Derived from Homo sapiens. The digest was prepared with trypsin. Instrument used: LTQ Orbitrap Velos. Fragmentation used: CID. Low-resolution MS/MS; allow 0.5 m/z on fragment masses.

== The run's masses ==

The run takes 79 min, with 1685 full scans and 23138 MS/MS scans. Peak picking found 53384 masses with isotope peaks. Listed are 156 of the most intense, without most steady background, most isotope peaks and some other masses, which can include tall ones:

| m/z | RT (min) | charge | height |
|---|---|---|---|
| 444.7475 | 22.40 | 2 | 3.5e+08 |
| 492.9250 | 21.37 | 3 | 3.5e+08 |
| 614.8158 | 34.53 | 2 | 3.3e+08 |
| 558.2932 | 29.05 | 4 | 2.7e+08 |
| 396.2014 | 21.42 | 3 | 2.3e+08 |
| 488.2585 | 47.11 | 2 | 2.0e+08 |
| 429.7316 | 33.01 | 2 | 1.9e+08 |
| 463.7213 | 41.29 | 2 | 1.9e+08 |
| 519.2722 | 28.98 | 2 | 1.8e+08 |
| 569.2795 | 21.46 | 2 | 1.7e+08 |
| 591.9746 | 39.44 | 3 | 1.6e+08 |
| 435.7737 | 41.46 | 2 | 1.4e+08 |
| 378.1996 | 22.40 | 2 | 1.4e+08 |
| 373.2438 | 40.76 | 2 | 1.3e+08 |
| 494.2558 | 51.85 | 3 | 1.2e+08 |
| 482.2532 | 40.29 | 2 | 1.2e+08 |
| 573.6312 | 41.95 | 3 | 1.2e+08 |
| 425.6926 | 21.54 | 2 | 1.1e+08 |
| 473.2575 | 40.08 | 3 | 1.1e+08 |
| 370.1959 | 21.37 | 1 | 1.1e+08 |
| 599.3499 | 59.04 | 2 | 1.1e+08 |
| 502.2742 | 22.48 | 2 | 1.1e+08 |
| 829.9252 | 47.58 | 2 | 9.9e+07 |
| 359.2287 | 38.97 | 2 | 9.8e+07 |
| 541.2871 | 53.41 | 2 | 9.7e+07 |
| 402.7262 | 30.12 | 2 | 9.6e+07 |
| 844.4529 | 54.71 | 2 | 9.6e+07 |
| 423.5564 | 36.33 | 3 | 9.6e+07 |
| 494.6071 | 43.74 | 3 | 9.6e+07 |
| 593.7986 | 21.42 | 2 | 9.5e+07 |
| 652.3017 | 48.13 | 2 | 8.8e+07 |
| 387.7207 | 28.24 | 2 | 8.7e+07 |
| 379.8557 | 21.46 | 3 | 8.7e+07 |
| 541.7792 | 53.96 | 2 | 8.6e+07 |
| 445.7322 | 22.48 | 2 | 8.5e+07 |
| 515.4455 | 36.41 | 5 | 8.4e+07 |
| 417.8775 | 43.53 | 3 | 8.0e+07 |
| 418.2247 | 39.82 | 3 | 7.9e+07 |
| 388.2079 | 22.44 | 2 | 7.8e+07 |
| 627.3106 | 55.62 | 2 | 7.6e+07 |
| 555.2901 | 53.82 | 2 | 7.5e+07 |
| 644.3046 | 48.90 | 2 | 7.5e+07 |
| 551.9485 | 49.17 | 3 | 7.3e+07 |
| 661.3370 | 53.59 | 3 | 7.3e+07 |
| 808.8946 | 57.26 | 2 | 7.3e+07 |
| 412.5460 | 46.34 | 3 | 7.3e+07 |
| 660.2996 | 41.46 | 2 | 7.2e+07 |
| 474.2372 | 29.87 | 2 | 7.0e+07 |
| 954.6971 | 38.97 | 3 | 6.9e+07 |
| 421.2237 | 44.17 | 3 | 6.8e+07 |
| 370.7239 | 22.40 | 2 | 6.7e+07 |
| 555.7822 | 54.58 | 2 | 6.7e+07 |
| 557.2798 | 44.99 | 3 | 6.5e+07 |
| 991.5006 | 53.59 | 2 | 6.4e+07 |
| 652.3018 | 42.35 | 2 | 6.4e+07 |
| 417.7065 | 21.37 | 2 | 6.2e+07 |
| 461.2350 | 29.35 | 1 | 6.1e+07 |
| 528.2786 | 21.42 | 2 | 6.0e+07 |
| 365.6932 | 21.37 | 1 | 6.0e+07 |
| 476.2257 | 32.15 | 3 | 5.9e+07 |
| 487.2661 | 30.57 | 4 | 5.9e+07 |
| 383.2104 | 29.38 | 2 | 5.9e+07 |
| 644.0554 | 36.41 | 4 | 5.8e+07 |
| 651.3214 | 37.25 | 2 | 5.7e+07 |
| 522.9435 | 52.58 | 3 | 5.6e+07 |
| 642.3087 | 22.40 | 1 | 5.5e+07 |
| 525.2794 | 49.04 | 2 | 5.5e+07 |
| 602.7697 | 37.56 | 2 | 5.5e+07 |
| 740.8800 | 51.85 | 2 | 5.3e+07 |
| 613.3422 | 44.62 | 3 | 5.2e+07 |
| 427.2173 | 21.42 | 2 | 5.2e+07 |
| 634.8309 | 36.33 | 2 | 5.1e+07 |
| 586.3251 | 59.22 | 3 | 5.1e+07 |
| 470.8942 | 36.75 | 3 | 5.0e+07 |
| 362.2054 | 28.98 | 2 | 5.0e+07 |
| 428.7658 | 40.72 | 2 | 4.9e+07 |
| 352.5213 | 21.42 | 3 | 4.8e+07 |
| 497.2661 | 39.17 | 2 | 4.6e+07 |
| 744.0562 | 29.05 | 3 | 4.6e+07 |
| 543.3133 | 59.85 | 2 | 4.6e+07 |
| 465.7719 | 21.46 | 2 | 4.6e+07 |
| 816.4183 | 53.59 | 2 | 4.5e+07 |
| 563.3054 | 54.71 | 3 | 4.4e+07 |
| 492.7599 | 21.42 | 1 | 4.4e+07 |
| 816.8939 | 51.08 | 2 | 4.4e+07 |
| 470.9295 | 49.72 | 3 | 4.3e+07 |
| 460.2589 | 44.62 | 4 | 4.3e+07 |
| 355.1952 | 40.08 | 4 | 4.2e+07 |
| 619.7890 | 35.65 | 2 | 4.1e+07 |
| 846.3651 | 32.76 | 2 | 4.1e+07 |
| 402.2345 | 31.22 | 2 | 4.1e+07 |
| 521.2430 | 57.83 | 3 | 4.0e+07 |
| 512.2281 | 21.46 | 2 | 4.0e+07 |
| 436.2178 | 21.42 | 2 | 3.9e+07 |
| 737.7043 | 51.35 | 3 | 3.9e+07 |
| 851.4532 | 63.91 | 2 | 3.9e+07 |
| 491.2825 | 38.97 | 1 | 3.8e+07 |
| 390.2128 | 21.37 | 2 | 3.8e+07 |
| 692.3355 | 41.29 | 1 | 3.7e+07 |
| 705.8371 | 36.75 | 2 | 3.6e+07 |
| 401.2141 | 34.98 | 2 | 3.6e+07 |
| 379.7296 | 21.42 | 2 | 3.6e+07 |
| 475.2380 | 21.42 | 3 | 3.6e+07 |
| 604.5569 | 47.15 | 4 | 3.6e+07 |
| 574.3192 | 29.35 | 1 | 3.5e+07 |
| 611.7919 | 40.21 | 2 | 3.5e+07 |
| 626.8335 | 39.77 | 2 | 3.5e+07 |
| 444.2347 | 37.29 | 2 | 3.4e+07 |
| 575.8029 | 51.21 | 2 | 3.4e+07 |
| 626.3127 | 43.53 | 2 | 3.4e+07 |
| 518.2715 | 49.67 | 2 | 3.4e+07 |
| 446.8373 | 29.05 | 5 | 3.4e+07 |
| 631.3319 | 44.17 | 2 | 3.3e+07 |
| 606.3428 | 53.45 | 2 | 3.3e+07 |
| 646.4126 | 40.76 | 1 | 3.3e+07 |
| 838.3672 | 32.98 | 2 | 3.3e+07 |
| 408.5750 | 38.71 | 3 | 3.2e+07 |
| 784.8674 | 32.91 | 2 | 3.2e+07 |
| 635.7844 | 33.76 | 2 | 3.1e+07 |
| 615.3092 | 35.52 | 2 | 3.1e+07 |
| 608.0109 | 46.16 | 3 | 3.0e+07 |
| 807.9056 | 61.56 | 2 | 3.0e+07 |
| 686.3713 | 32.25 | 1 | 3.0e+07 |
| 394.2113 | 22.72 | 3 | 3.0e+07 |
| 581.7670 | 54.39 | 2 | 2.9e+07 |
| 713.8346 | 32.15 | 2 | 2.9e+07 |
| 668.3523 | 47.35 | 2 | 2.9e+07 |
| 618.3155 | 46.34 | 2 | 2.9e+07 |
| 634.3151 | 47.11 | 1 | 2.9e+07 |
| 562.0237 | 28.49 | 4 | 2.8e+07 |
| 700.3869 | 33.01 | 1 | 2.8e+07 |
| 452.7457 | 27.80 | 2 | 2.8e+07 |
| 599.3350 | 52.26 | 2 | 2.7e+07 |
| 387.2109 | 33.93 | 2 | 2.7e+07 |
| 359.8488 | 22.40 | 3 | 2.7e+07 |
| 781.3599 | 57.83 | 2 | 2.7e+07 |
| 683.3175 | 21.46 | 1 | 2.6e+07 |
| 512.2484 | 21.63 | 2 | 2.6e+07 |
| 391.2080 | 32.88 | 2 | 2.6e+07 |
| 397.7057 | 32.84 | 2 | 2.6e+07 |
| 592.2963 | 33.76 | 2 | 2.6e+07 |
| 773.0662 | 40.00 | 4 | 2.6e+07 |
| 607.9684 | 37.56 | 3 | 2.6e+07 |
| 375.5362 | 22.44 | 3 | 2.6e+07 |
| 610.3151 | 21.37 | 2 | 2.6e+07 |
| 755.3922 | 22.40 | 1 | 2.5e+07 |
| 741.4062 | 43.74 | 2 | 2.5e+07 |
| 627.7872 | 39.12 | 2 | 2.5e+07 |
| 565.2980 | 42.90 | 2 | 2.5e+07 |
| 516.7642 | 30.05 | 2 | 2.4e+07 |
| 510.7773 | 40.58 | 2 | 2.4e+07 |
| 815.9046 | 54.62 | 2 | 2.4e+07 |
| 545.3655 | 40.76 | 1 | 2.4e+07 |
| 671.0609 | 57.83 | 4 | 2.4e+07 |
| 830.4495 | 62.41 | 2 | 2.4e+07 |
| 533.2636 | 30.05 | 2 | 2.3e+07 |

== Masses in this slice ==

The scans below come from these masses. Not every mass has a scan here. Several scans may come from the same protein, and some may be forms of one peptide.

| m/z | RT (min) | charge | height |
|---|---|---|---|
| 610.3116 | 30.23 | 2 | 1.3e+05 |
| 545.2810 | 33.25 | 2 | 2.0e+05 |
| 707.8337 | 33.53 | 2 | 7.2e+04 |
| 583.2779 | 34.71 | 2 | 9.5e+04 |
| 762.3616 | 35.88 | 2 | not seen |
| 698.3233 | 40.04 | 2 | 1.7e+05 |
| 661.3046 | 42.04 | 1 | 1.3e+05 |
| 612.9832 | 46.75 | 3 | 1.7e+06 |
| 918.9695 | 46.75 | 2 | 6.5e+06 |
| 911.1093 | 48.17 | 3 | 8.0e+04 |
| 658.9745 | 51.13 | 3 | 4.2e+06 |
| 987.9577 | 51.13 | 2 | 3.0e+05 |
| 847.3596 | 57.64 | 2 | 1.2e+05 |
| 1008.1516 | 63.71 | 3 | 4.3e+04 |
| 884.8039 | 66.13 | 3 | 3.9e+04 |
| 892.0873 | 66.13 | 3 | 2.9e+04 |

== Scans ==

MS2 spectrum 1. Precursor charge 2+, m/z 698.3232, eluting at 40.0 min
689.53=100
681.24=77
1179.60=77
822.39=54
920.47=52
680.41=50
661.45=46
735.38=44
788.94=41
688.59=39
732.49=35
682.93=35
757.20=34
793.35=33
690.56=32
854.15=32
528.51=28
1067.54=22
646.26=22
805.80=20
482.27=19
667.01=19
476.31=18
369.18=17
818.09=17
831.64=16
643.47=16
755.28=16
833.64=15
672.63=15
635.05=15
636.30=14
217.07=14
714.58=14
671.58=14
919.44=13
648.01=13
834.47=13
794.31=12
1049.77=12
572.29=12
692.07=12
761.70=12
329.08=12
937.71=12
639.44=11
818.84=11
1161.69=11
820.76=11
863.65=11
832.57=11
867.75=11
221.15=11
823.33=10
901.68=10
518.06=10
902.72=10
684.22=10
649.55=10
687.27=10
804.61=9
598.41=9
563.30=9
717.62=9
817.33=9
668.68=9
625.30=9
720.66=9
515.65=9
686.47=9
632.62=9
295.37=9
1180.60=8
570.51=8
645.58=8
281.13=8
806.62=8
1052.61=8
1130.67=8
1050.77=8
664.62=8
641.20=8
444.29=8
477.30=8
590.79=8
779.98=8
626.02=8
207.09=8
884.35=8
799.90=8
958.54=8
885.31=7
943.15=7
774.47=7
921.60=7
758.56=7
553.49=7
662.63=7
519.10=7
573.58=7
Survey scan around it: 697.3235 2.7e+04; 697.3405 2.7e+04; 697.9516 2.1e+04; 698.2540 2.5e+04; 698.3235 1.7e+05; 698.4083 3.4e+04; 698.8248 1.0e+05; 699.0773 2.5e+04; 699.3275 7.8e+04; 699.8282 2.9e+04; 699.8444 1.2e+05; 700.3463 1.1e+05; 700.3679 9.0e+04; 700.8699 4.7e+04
Rank 1: SQIFSTASDNQPT 0.99
Protein: Endoplasmic reticulum chaperone BiP (HSPA5, P11021)
Annotation:
| m/z | ion |
|---|---|
| 689.53 | precursor-H2O^2+ |
| 1179.60 | b11 |
| 822.39 | b8 |
| 920.47 | y9 |
| 661.45 | y6 |
| 735.38 | b7 |
| 732.49 | y7 |
| 1067.54 | y10 |
| 476.31 | b4 |
| 217.07 | y2 |
| 919.44 | b9-H2O |
| 823.33 | b8 13C |
| 563.30 | b5 |
| 1180.60 | y11 |
| 477.30 | b4 13C |
| 921.60 | y9 13C |
| 662.63 | y6 13C |

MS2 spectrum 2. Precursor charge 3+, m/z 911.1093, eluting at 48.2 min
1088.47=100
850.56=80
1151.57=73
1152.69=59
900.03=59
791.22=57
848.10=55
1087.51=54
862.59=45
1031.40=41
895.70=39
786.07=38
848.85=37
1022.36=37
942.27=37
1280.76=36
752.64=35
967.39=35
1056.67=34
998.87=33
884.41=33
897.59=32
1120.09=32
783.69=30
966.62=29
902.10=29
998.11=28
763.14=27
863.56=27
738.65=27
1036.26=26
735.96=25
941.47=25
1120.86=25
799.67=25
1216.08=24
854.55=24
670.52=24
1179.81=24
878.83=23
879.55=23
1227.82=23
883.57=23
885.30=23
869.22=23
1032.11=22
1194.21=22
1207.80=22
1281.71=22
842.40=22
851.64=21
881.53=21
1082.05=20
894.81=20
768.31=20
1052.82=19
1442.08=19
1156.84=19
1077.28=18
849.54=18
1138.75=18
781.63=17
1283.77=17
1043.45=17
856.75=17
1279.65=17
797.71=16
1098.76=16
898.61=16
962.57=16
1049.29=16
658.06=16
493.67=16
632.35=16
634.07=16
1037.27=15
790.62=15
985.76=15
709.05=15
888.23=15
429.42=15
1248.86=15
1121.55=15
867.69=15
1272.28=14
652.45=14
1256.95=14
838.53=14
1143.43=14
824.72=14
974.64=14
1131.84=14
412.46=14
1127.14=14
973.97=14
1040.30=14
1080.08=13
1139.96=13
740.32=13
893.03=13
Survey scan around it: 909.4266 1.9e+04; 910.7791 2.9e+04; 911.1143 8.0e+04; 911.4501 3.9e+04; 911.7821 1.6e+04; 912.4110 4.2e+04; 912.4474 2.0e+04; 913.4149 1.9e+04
Rank 1: AVEEKIEWLESHQDADIEDFKAK picked at isotope +1 0.90
Protein: Endoplasmic reticulum chaperone BiP (HSPA5, P11021)
Annotation:
| m/z | ion |
|---|---|
| 850.56 | y7 |
| 1151.57 | y10 |
| 1152.69 | y10 13C |
| 848.10 | b14^2+ |
| 1087.51 | y18^2+ |
| 1031.40 | y17^2+ |
| 1280.76 | y21^2+ |
| 752.64 | y13^2+ |
| 966.62 | y16^2+ |
| 1216.08 | y20^2+ |
| 670.52 | b6 |
| 883.57 | b15^2+ |
| 851.64 | y7 13C |
| 1279.65 | y11 |
| 658.06 | b11^2+ |
| 790.62 | b13^2+ |
| 709.05 | y12^2+ |
| 652.45 | b6-H2O |

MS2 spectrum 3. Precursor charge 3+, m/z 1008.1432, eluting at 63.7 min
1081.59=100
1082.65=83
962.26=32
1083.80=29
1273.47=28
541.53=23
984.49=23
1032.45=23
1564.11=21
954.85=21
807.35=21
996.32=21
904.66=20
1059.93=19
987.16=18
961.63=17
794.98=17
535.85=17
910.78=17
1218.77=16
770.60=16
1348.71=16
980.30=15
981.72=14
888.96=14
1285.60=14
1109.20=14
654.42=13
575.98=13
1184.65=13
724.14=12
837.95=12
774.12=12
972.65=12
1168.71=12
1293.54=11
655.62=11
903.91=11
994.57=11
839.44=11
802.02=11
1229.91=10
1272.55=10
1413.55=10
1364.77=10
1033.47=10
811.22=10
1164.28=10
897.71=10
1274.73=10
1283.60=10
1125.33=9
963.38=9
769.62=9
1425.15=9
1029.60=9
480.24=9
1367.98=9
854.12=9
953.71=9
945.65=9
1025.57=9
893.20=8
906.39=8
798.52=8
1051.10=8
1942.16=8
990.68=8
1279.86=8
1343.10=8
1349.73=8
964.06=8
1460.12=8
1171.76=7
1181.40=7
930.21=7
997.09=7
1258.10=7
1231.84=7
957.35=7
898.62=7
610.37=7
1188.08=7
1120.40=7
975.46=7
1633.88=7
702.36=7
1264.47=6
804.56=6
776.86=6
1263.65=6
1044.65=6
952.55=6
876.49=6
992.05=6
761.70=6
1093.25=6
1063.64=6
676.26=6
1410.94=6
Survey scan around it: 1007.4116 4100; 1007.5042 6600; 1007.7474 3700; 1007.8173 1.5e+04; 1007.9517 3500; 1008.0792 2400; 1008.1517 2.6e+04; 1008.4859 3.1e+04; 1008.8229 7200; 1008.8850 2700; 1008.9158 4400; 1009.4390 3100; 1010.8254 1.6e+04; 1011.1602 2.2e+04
Rank 1: FFPSPAQEGAWESQ(deam)GSSFPSQDPVLGLR 0.35; or FFPSPAQEGAWESQGSSFPSQDPVLGLR picked at isotope +1 0.35; or FFPSPAQEGAWESQGSSFPSQ(deam)DPVLGLR 0.05; or FFPSPAQ(deam)EGAWESQGSSFPSQDPVLGLR 0.05; or other 0.20
Protein: Zinc finger protein 746 (ZNF746, Q6NUN9)
Annotation (top candidate):
| m/z | ion |
|---|---|
| 1081.59 | y10 |
| 1082.65 | y10 13C |
| 541.53 | y10^2+ |
| 984.49 | y9 |
| 996.32 | y18^2+ |
| 904.66 | b8 |
| 961.63 | b9 |
| 794.98 | y15^2+ |
| 1218.77 | b11 |
| 654.42 | y6 |
| 802.02 | b15-H2O^2+ |
| 1364.77 | y26^2+ |
| 811.22 | b15^2+ |
| 897.71 | y8 |
| 769.62 | y7 |
| 1425.15 | b27^2+ |
| 1942.16 | b18 |
| 1460.12 | y14 |
| 898.62 | y8 13C |
| 702.36 | y13^2+ |

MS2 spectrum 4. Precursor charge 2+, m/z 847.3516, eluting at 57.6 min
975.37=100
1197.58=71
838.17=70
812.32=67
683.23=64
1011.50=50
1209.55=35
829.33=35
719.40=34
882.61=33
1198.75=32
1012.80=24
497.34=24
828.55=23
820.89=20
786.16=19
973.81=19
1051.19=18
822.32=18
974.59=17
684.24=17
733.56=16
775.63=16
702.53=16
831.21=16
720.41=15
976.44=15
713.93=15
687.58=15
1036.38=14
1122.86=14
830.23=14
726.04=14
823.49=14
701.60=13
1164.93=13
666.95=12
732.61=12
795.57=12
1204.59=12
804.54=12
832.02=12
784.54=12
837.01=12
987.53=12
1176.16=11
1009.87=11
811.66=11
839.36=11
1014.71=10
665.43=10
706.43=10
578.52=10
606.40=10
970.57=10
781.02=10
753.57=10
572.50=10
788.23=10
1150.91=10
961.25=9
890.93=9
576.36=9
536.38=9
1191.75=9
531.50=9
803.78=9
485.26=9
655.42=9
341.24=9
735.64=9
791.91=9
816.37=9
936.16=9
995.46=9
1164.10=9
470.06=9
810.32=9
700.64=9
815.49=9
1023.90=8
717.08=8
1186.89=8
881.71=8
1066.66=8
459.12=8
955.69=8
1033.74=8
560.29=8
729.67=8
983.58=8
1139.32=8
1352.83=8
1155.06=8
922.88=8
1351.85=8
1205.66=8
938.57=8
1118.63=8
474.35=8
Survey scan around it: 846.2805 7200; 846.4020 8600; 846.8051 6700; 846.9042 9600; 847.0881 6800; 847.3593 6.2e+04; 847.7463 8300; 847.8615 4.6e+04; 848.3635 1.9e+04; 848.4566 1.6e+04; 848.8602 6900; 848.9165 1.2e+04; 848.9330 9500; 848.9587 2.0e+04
Rank 1: IEIESFYEGEDFSE 0.75; or other 0.25
Protein: Endoplasmic reticulum chaperone BiP (HSPA5, P11021), if the peptide is right
Annotation:
| m/z | ion |
|---|---|
| 975.37 | y8 |
| 1197.58 | b10 |
| 838.17 | precursor-H2O^2+ |
| 812.32 | y7 |
| 683.23 | y6 |
| 1011.50 | b8 |
| 1209.55 | y10 |
| 719.40 | b6 |
| 882.61 | b7 |
| 1198.75 | b10 13C |
| 497.34 | y4 |
| 684.24 | y6 13C |
| 720.41 | b6 13C |
| 976.44 | y8 13C |
| 485.26 | b4 |

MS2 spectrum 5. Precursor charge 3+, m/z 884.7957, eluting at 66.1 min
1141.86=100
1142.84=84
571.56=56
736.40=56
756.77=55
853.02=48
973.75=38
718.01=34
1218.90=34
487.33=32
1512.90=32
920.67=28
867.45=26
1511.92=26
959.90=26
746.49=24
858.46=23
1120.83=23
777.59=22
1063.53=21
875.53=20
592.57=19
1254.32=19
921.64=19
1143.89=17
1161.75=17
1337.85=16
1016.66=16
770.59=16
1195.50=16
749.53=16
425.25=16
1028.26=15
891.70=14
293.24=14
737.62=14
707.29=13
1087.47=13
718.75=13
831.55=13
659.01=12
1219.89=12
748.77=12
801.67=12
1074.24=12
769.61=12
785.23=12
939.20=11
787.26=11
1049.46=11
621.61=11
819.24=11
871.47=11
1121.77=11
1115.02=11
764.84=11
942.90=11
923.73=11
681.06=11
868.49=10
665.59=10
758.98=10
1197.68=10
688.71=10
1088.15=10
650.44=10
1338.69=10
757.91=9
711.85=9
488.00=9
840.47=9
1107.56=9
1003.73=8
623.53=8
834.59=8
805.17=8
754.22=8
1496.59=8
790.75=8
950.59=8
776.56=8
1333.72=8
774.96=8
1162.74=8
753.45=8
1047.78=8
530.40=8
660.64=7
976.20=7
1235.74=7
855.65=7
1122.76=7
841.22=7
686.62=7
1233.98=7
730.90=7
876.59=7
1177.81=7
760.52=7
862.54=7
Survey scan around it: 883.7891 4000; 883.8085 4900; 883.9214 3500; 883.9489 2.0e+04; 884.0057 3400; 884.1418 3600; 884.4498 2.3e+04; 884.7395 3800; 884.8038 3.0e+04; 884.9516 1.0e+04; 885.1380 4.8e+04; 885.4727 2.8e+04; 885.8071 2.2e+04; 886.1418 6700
Rank 1: IPDVPVDPSPGSGPPVPAPDLLM(ox)QIK 0.90
Protein: Zinc finger protein 746 (ZNF746, Q6NUN9)
Annotation:
| m/z | ion |
|---|---|
| 1141.86 | y10 |
| 1142.84 | y10 13C |
| 571.56 | y10^2+ |
| 756.77 | b16^2+ |
| 973.75 | y8 |
| 718.01 | y13^2+ |
| 1218.90 | b13 |
| 487.33 | y8^2+ |
| 920.67 | b9 |
| 867.45 | y17^2+ |
| 1511.92 | b16 |
| 921.64 | b9 13C |
| 1161.75 | b12 |
| 1337.85 | y12 |
| 1016.66 | y20^2+ |
| 707.29 | b15^2+ |
| 1219.89 | b13 13C |
| 621.61 | b6 |
| 1115.02 | y22^2+ |
| 1338.69 | y12 13C |
| 805.17 | b17^2+ |
| 1162.74 | b12 13C |

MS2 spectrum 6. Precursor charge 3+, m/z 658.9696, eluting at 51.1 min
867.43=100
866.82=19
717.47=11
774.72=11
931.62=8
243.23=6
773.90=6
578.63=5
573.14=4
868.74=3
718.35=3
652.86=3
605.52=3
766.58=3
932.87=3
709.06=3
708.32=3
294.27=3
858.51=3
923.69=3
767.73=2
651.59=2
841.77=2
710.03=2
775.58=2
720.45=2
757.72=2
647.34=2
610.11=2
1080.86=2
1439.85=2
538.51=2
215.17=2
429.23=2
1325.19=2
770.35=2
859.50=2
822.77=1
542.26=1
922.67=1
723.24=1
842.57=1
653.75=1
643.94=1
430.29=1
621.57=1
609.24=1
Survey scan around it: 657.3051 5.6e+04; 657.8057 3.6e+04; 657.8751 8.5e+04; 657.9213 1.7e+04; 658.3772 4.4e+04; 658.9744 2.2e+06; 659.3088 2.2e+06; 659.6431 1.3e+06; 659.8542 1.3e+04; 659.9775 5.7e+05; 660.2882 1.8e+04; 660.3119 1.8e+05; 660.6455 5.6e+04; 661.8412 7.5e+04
Rank 1: IEWLESHQDADIEDFK 0.99
Protein: Endoplasmic reticulum chaperone BiP (HSPA5, P11021)
Annotation:
| m/z | ion |
|---|---|
| 866.82 | y14^2+ |
| 717.47 | y12^2+ |
| 931.62 | y15^2+ |
| 243.23 | b2 |
| 773.90 | y13^2+ |
| 578.63 | y14^3+ |
| 652.86 | y11^2+ |
| 605.52 | b10^2+ |
| 766.58 | y6 |
| 294.27 | y2 |
| 651.59 | y5 |
| 841.77 | b14^2+ |

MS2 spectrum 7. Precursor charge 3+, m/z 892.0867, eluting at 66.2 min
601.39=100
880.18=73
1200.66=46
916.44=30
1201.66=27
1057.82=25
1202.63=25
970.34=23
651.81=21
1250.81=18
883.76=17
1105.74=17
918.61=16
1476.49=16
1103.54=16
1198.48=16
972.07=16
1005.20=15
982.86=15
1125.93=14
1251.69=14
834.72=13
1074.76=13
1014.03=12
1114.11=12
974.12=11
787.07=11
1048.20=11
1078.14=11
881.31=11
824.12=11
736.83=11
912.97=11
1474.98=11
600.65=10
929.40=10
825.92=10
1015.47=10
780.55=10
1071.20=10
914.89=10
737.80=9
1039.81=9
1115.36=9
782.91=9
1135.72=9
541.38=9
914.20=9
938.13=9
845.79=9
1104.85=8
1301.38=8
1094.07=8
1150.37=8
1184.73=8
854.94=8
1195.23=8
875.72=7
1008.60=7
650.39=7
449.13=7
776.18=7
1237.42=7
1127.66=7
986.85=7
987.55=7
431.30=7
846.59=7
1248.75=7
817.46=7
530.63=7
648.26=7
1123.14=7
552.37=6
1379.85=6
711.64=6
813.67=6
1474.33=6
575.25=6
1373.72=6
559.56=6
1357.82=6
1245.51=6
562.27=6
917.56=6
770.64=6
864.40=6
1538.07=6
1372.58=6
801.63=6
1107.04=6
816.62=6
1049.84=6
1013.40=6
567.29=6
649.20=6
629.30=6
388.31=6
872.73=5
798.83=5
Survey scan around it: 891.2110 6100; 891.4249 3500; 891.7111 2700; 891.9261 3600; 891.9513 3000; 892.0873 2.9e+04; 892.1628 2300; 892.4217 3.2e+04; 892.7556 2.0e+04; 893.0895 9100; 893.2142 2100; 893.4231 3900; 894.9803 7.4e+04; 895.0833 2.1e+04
Rank 1: DM(ox)GELSPAVAQEETPPGDWLFGGVR 0.99
Protein: Zinc finger protein 746 (ZNF746, Q6NUN9)
Annotation:
| m/z | ion |
|---|---|
| 880.18 | y16^2+ |
| 1200.66 | y11 |
| 916.44 | b9 |
| 1201.66 | y11 13C |
| 651.81 | y12^2+ |
| 1250.81 | b24^2+ |
| 1103.54 | y10 |
| 834.72 | y7 or b16^2+ |
| 1048.20 | y20-H2O^2+ |
| 929.40 | y17^2+ |
| 825.92 | b16-H2O^2+ |
| 780.55 | y14^2+ |
| 449.13 | b4 |
| 987.55 | b10 |
| 552.37 | y10^2+ |
| 1373.72 | b13 |
| 562.27 | b5 |
| 917.56 | b9 13C |
| 388.31 | y4 |

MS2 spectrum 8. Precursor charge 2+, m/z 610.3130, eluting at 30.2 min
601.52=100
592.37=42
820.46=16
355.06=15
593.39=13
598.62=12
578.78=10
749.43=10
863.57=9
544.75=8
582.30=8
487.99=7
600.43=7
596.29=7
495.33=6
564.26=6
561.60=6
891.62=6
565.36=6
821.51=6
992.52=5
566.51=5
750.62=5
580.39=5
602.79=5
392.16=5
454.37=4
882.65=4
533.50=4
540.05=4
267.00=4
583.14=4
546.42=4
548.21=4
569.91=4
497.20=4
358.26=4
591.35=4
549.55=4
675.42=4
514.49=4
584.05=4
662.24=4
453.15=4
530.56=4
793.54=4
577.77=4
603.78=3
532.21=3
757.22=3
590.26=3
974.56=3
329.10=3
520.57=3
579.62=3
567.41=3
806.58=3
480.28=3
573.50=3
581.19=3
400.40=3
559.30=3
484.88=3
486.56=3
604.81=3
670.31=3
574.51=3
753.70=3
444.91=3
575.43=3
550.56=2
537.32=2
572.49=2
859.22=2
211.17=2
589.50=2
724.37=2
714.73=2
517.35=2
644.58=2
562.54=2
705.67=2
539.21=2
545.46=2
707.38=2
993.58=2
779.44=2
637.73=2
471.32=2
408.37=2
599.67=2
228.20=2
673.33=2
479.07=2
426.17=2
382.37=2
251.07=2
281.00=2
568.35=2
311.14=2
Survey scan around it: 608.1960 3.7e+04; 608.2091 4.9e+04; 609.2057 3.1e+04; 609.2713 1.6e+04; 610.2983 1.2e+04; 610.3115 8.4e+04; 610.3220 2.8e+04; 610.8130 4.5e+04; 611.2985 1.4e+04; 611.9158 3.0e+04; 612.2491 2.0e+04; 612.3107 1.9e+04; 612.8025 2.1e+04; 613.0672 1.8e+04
Rank 1: LNTAASTEADVK 0.99
Protein: a variant or close relative of Zinc finger protein 746 (ZNF746, Q6NUN9)
Annotation:
| m/z | ion |
|---|---|
| 601.52 | precursor-H2O^2+ |
| 820.46 | y8 |
| 749.43 | y7 |
| 544.75 | y11-H2O^2+ |
| 821.51 | y8 13C |
| 992.52 | y10 |
| 750.62 | y7 13C |
| 454.37 | b5-NH3 |
| 211.17 | b2-NH3 |
| 993.58 | y10 13C |
| 471.32 | b5 |

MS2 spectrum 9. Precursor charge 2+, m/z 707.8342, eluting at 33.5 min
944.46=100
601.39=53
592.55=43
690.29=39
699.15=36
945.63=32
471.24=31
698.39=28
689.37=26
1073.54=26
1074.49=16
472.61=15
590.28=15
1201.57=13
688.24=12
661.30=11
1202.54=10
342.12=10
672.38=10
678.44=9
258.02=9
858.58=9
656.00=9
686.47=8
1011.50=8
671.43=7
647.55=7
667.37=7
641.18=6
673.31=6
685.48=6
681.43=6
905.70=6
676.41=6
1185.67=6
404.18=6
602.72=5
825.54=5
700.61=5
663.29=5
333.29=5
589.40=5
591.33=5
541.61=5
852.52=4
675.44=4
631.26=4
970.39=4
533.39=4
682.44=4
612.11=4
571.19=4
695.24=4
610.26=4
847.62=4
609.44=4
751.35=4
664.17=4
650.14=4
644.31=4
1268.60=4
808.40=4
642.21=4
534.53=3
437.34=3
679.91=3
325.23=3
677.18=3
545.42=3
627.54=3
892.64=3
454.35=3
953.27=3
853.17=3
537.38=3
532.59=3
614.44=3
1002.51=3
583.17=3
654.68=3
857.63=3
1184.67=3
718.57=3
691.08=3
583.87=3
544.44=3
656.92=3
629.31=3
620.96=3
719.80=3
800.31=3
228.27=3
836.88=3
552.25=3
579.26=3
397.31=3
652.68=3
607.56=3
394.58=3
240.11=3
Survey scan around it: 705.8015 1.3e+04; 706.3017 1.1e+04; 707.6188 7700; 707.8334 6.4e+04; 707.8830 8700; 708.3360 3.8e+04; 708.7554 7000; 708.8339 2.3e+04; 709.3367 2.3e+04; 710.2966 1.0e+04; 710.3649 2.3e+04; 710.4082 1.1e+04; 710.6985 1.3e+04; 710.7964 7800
Rank 1: NVQEPEQGEAWK 0.99
Protein: Zinc finger protein with KRAB and SCAN domains 3 (ZKSCAN3, Q9BRR0)
Annotation:
| m/z | ion |
|---|---|
| 944.46 | y8 |
| 601.39 | y10^2+ |
| 699.15 | precursor-H2O^2+ |
| 945.63 | y8 13C |
| 471.24 | b4 |
| 1073.54 | y9 |
| 1074.49 | y9 13C |
| 472.61 | y8^2+ |
| 590.28 | y5 |
| 1201.57 | y10 |
| 1202.54 | y10 13C |
| 342.12 | b3 |
| 1011.50 | b9 |
| 404.18 | y3 |
| 333.29 | y2 |
| 591.33 | y5 13C |
| 533.39 | y4 |
| 1268.60 | b11 |
| 808.40 | b7-NH3 |
| 325.23 | b3-NH3 |

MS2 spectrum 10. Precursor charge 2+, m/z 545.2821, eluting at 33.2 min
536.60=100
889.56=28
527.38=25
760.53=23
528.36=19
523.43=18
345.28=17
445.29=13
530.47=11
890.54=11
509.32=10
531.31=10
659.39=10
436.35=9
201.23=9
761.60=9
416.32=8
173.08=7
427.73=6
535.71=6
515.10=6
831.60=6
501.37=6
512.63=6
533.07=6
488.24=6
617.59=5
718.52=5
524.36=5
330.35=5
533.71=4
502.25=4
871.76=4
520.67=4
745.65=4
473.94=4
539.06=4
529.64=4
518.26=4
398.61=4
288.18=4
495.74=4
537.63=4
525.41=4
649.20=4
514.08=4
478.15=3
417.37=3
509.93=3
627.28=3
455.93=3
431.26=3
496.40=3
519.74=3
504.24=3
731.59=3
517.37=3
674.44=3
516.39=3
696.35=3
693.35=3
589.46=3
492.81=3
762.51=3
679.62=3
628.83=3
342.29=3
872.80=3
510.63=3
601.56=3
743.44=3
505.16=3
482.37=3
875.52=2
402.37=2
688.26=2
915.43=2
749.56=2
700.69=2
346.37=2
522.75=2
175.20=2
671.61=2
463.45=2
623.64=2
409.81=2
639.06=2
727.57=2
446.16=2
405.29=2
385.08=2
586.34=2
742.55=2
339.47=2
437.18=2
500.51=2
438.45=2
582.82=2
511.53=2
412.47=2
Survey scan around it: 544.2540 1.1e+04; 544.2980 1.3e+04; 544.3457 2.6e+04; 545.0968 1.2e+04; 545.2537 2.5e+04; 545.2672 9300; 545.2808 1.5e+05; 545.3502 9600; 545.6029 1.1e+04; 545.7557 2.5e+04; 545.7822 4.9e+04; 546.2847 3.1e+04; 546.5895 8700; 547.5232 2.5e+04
Rank 1: SLETENAGLR 0.98
Protein: Prelamin-A/C (LMNA, P02545)
Annotation:
| m/z | ion |
|---|---|
| 536.60 | precursor-H2O^2+ |
| 889.56 | y8 |
| 760.53 | y7 |
| 345.28 | y3 |
| 445.29 | y8^2+ |
| 530.47 | y5 |
| 890.54 | y8 13C |
| 659.39 | y6 |
| 436.35 | y8-H2O^2+ |
| 201.23 | b2 |
| 761.60 | y7 13C |
| 416.32 | y4 |
| 431.26 | b4 |
| 674.44 | b6 |
| 743.44 | y7-NH3 |
| 175.20 | y1 |

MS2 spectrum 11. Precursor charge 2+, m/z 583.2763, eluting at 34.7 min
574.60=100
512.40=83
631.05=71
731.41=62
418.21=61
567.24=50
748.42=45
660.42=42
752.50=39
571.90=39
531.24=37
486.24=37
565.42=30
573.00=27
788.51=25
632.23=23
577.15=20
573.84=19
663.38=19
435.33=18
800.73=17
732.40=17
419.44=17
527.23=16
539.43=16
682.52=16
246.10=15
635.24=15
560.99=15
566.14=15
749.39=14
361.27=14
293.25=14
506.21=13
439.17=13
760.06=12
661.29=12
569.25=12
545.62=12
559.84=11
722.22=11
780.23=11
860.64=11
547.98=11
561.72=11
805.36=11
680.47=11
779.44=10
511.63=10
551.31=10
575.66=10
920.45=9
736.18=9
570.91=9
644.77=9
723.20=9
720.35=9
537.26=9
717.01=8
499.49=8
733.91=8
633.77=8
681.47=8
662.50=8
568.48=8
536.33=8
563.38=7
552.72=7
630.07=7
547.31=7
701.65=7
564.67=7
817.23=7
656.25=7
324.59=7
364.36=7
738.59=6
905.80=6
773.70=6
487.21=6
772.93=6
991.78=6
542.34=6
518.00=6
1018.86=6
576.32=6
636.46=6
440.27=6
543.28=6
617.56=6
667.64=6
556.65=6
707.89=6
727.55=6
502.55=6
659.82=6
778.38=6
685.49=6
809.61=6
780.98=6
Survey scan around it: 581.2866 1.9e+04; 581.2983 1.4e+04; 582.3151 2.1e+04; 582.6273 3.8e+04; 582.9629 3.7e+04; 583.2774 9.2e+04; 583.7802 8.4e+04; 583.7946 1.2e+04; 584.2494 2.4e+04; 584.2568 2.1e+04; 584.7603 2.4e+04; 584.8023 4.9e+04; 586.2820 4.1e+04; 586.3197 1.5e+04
Rank 1: AAYEAELGDAR 0.99
Protein: Prelamin-A/C (LMNA, P02545)
Annotation:
| m/z | ion |
|---|---|
| 574.60 | precursor-H2O^2+ |
| 512.40 | y9^2+ |
| 731.41 | y7 |
| 418.21 | y4 |
| 748.42 | b7 |
| 660.42 | y6 |
| 531.24 | y5 |
| 435.33 | b4 |
| 732.40 | y7 13C |
| 246.10 | y2 |
| 635.24 | b6 |
| 749.39 | b7 13C |
| 361.27 | y3 |
| 506.21 | b5 |
| 661.29 | y6 13C |
| 547.98 | y10^2+ |
| 805.36 | b8 |
| 920.45 | b9 |

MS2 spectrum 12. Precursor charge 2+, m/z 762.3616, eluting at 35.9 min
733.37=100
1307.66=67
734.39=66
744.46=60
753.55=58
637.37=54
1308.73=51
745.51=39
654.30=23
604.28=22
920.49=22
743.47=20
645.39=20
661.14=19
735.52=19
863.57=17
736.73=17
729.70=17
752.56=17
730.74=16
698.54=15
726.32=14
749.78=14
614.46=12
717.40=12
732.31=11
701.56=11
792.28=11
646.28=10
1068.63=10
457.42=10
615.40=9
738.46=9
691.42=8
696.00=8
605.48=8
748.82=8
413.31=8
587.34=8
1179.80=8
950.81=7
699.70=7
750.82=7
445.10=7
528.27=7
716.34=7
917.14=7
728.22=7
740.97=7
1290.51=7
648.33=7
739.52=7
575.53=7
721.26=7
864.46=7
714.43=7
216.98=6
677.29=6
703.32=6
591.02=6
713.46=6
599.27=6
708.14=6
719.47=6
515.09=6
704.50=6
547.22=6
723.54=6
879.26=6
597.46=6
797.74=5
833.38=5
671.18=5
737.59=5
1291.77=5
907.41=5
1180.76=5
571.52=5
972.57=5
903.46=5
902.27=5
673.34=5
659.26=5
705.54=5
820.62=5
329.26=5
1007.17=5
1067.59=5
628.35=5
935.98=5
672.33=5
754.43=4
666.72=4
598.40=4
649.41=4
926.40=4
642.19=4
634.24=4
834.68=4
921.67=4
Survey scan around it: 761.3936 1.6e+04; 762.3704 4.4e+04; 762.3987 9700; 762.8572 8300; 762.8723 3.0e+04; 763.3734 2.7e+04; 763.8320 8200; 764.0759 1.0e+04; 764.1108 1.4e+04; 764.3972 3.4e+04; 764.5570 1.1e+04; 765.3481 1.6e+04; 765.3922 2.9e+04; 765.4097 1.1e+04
Against scan 1, this peptide measures about 128.08 Da heavier. Shared peaks include that scan's y6, y7, y9 and y10. Moved by the same mass: that scan's b4 to 604.28 (b5 here), b5 to 691.42 (b6 here), b7 to 863.57 (b8 here), b11 to 1307.66 (b12 here).
Rank 1: KSQIFSTASDNQPT 0.99
Protein: Endoplasmic reticulum chaperone BiP (HSPA5, P11021)
Annotation:
| m/z | ion |
|---|---|
| 1307.66 | b12 |
| 753.55 | precursor-H2O^2+ |
| 604.28 | b5 |
| 920.49 | y9 |
| 661.14 | y6 |
| 863.57 | b8 |
| 732.31 | y7 |
| 792.28 | b7 |
| 457.42 | b4 |
| 691.42 | b6 |
| 587.34 | b5-NH3 |
| 1179.80 | b11 |
| 864.46 | b8 13C |
| 714.43 | y7-H2O |
| 833.38 | y8 |
| 903.46 | y9-NH3 |
| 673.34 | b6-H2O |
| 1067.59 | y10 |
| 921.67 | y9 13C |

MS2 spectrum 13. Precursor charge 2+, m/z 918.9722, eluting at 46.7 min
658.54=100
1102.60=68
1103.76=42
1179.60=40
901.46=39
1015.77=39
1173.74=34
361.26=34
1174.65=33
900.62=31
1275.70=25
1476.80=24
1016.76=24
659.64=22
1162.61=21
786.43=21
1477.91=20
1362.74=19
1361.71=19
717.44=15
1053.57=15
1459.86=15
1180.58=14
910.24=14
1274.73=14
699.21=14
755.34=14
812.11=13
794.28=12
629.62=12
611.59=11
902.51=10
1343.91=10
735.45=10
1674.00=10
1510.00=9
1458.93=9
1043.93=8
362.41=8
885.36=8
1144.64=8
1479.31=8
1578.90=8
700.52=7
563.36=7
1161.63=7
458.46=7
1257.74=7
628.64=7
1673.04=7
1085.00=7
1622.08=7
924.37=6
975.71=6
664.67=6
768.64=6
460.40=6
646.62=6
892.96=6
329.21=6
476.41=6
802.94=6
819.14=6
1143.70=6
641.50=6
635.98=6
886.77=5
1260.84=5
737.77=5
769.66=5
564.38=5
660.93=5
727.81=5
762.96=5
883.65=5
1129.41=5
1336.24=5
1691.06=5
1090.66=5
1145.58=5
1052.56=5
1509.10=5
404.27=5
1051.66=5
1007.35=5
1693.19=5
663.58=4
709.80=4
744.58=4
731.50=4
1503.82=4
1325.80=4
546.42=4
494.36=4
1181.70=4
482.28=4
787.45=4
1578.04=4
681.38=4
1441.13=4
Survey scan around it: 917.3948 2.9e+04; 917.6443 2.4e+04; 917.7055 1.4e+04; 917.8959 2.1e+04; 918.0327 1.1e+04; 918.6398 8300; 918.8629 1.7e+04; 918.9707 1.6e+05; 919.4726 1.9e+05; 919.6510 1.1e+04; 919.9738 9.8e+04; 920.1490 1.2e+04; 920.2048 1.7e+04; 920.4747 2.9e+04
Relative to scan 1, this peptide measures about 441.30 Da heavier. The peaks in common include that scan's b4, b5, b7 and b11. Moved by the same mass: that scan's y2 to 658.54 (y6 here), y6 to 1102.60 (y10 here), y7 to 1173.74 (y11 here), y9 to 1361.71 (y13 here).
Rank 1: SQIFSTASDNQPTVTIK 0.99
Protein: Endoplasmic reticulum chaperone BiP (HSPA5, P11021)
Annotation:
| m/z | ion |
|---|---|
| 658.54 | y6 |
| 1102.60 | y10 |
| 1103.76 | y10 13C |
| 1179.60 | b11 |
| 1015.77 | y9 |
| 1173.74 | y11 |
| 361.26 | y3 |
| 900.62 | y8 |
| 1476.80 | b14 |
| 1016.76 | y9 13C |
| 659.64 | y6 13C |
| 1162.61 | b11-NH3 |
| 786.43 | y7 |
| 1477.91 | b14 13C |
| 1362.74 | y13 13C |
| 1361.71 | y13 |
| 717.44 | b7-H2O |
| 1180.58 | b11 13C |
| 910.24 | precursor-H2O^2+ |
| 1274.73 | y12 |
| 735.45 | b7 |
| 362.41 | y3 13C |
| 563.36 | b5 |
| 1161.63 | b11-H2O |
| 1257.74 | y12-NH3 |
| 460.40 | y4 |
| 329.21 | b3 |
| 476.41 | b4 |
| 641.50 | y6-NH3 |
| 883.65 | y8-NH3 |
| 1051.66 | b10 |
| 546.42 | b5-NH3 |
| 787.45 | y7 13C |
| 681.38 | y13^2+ |

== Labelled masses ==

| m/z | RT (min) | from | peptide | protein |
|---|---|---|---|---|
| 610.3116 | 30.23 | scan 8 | LNTAASTEADVK | a variant or close relative of ZNF746 |
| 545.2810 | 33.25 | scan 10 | SLETENAGLR | LMNA |
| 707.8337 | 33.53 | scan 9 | NVQEPEQGEAWK | ZKSCAN3 |
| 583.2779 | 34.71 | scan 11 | AAYEAELGDAR | LMNA |
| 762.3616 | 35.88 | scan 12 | KSQIFSTASDNQPT | HSPA5 |
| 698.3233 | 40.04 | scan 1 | SQIFSTASDNQPT | HSPA5 |
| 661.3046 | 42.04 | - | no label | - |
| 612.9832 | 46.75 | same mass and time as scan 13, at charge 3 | SQIFSTASDNQPTVTIK | HSPA5 |
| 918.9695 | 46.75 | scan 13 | SQIFSTASDNQPTVTIK | HSPA5 |
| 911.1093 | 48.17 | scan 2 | AVEEKIEWLESHQDADIEDFKAK picked at isotope +1 | HSPA5 |
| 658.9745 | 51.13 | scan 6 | IEWLESHQDADIEDFK | HSPA5 |
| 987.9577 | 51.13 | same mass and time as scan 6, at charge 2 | IEWLESHQDADIEDFK | HSPA5 |
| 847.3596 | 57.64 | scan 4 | IEIESFYEGEDFSE (uncertain) | HSPA5, if the peptide is right |
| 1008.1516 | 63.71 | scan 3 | FFPSPAQEGAWESQ(deam)GSSFPSQDPVLGLR (modification uncertain) | ZNF746 |
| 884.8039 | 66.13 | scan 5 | IPDVPVDPSPGSGPPVPAPDLLM(ox)QIK | ZNF746 |
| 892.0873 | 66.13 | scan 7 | DM(ox)GELSPAVAQEETPPGDWLFGGVR | ZNF746 |

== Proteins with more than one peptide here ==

- Scans 1, 2, 6, 12 and 13: 5 peptides of Endoplasmic reticulum chaperone BiP (HSPA5, P11021). These scans cover residues 447-464 and 597-619 of its 654 residues. Scan 4 may belong here too.
- Scans 3, 5, 7 and 8: 4 peptides of Zinc finger protein 746 (ZNF746, Q6NUN9) or of its close relatives.
- Scans 10 and 11: 2 peptides of Prelamin-A/C (LMNA, P02545). These scans cover residues 51-60 and 79-89 of its 664 residues.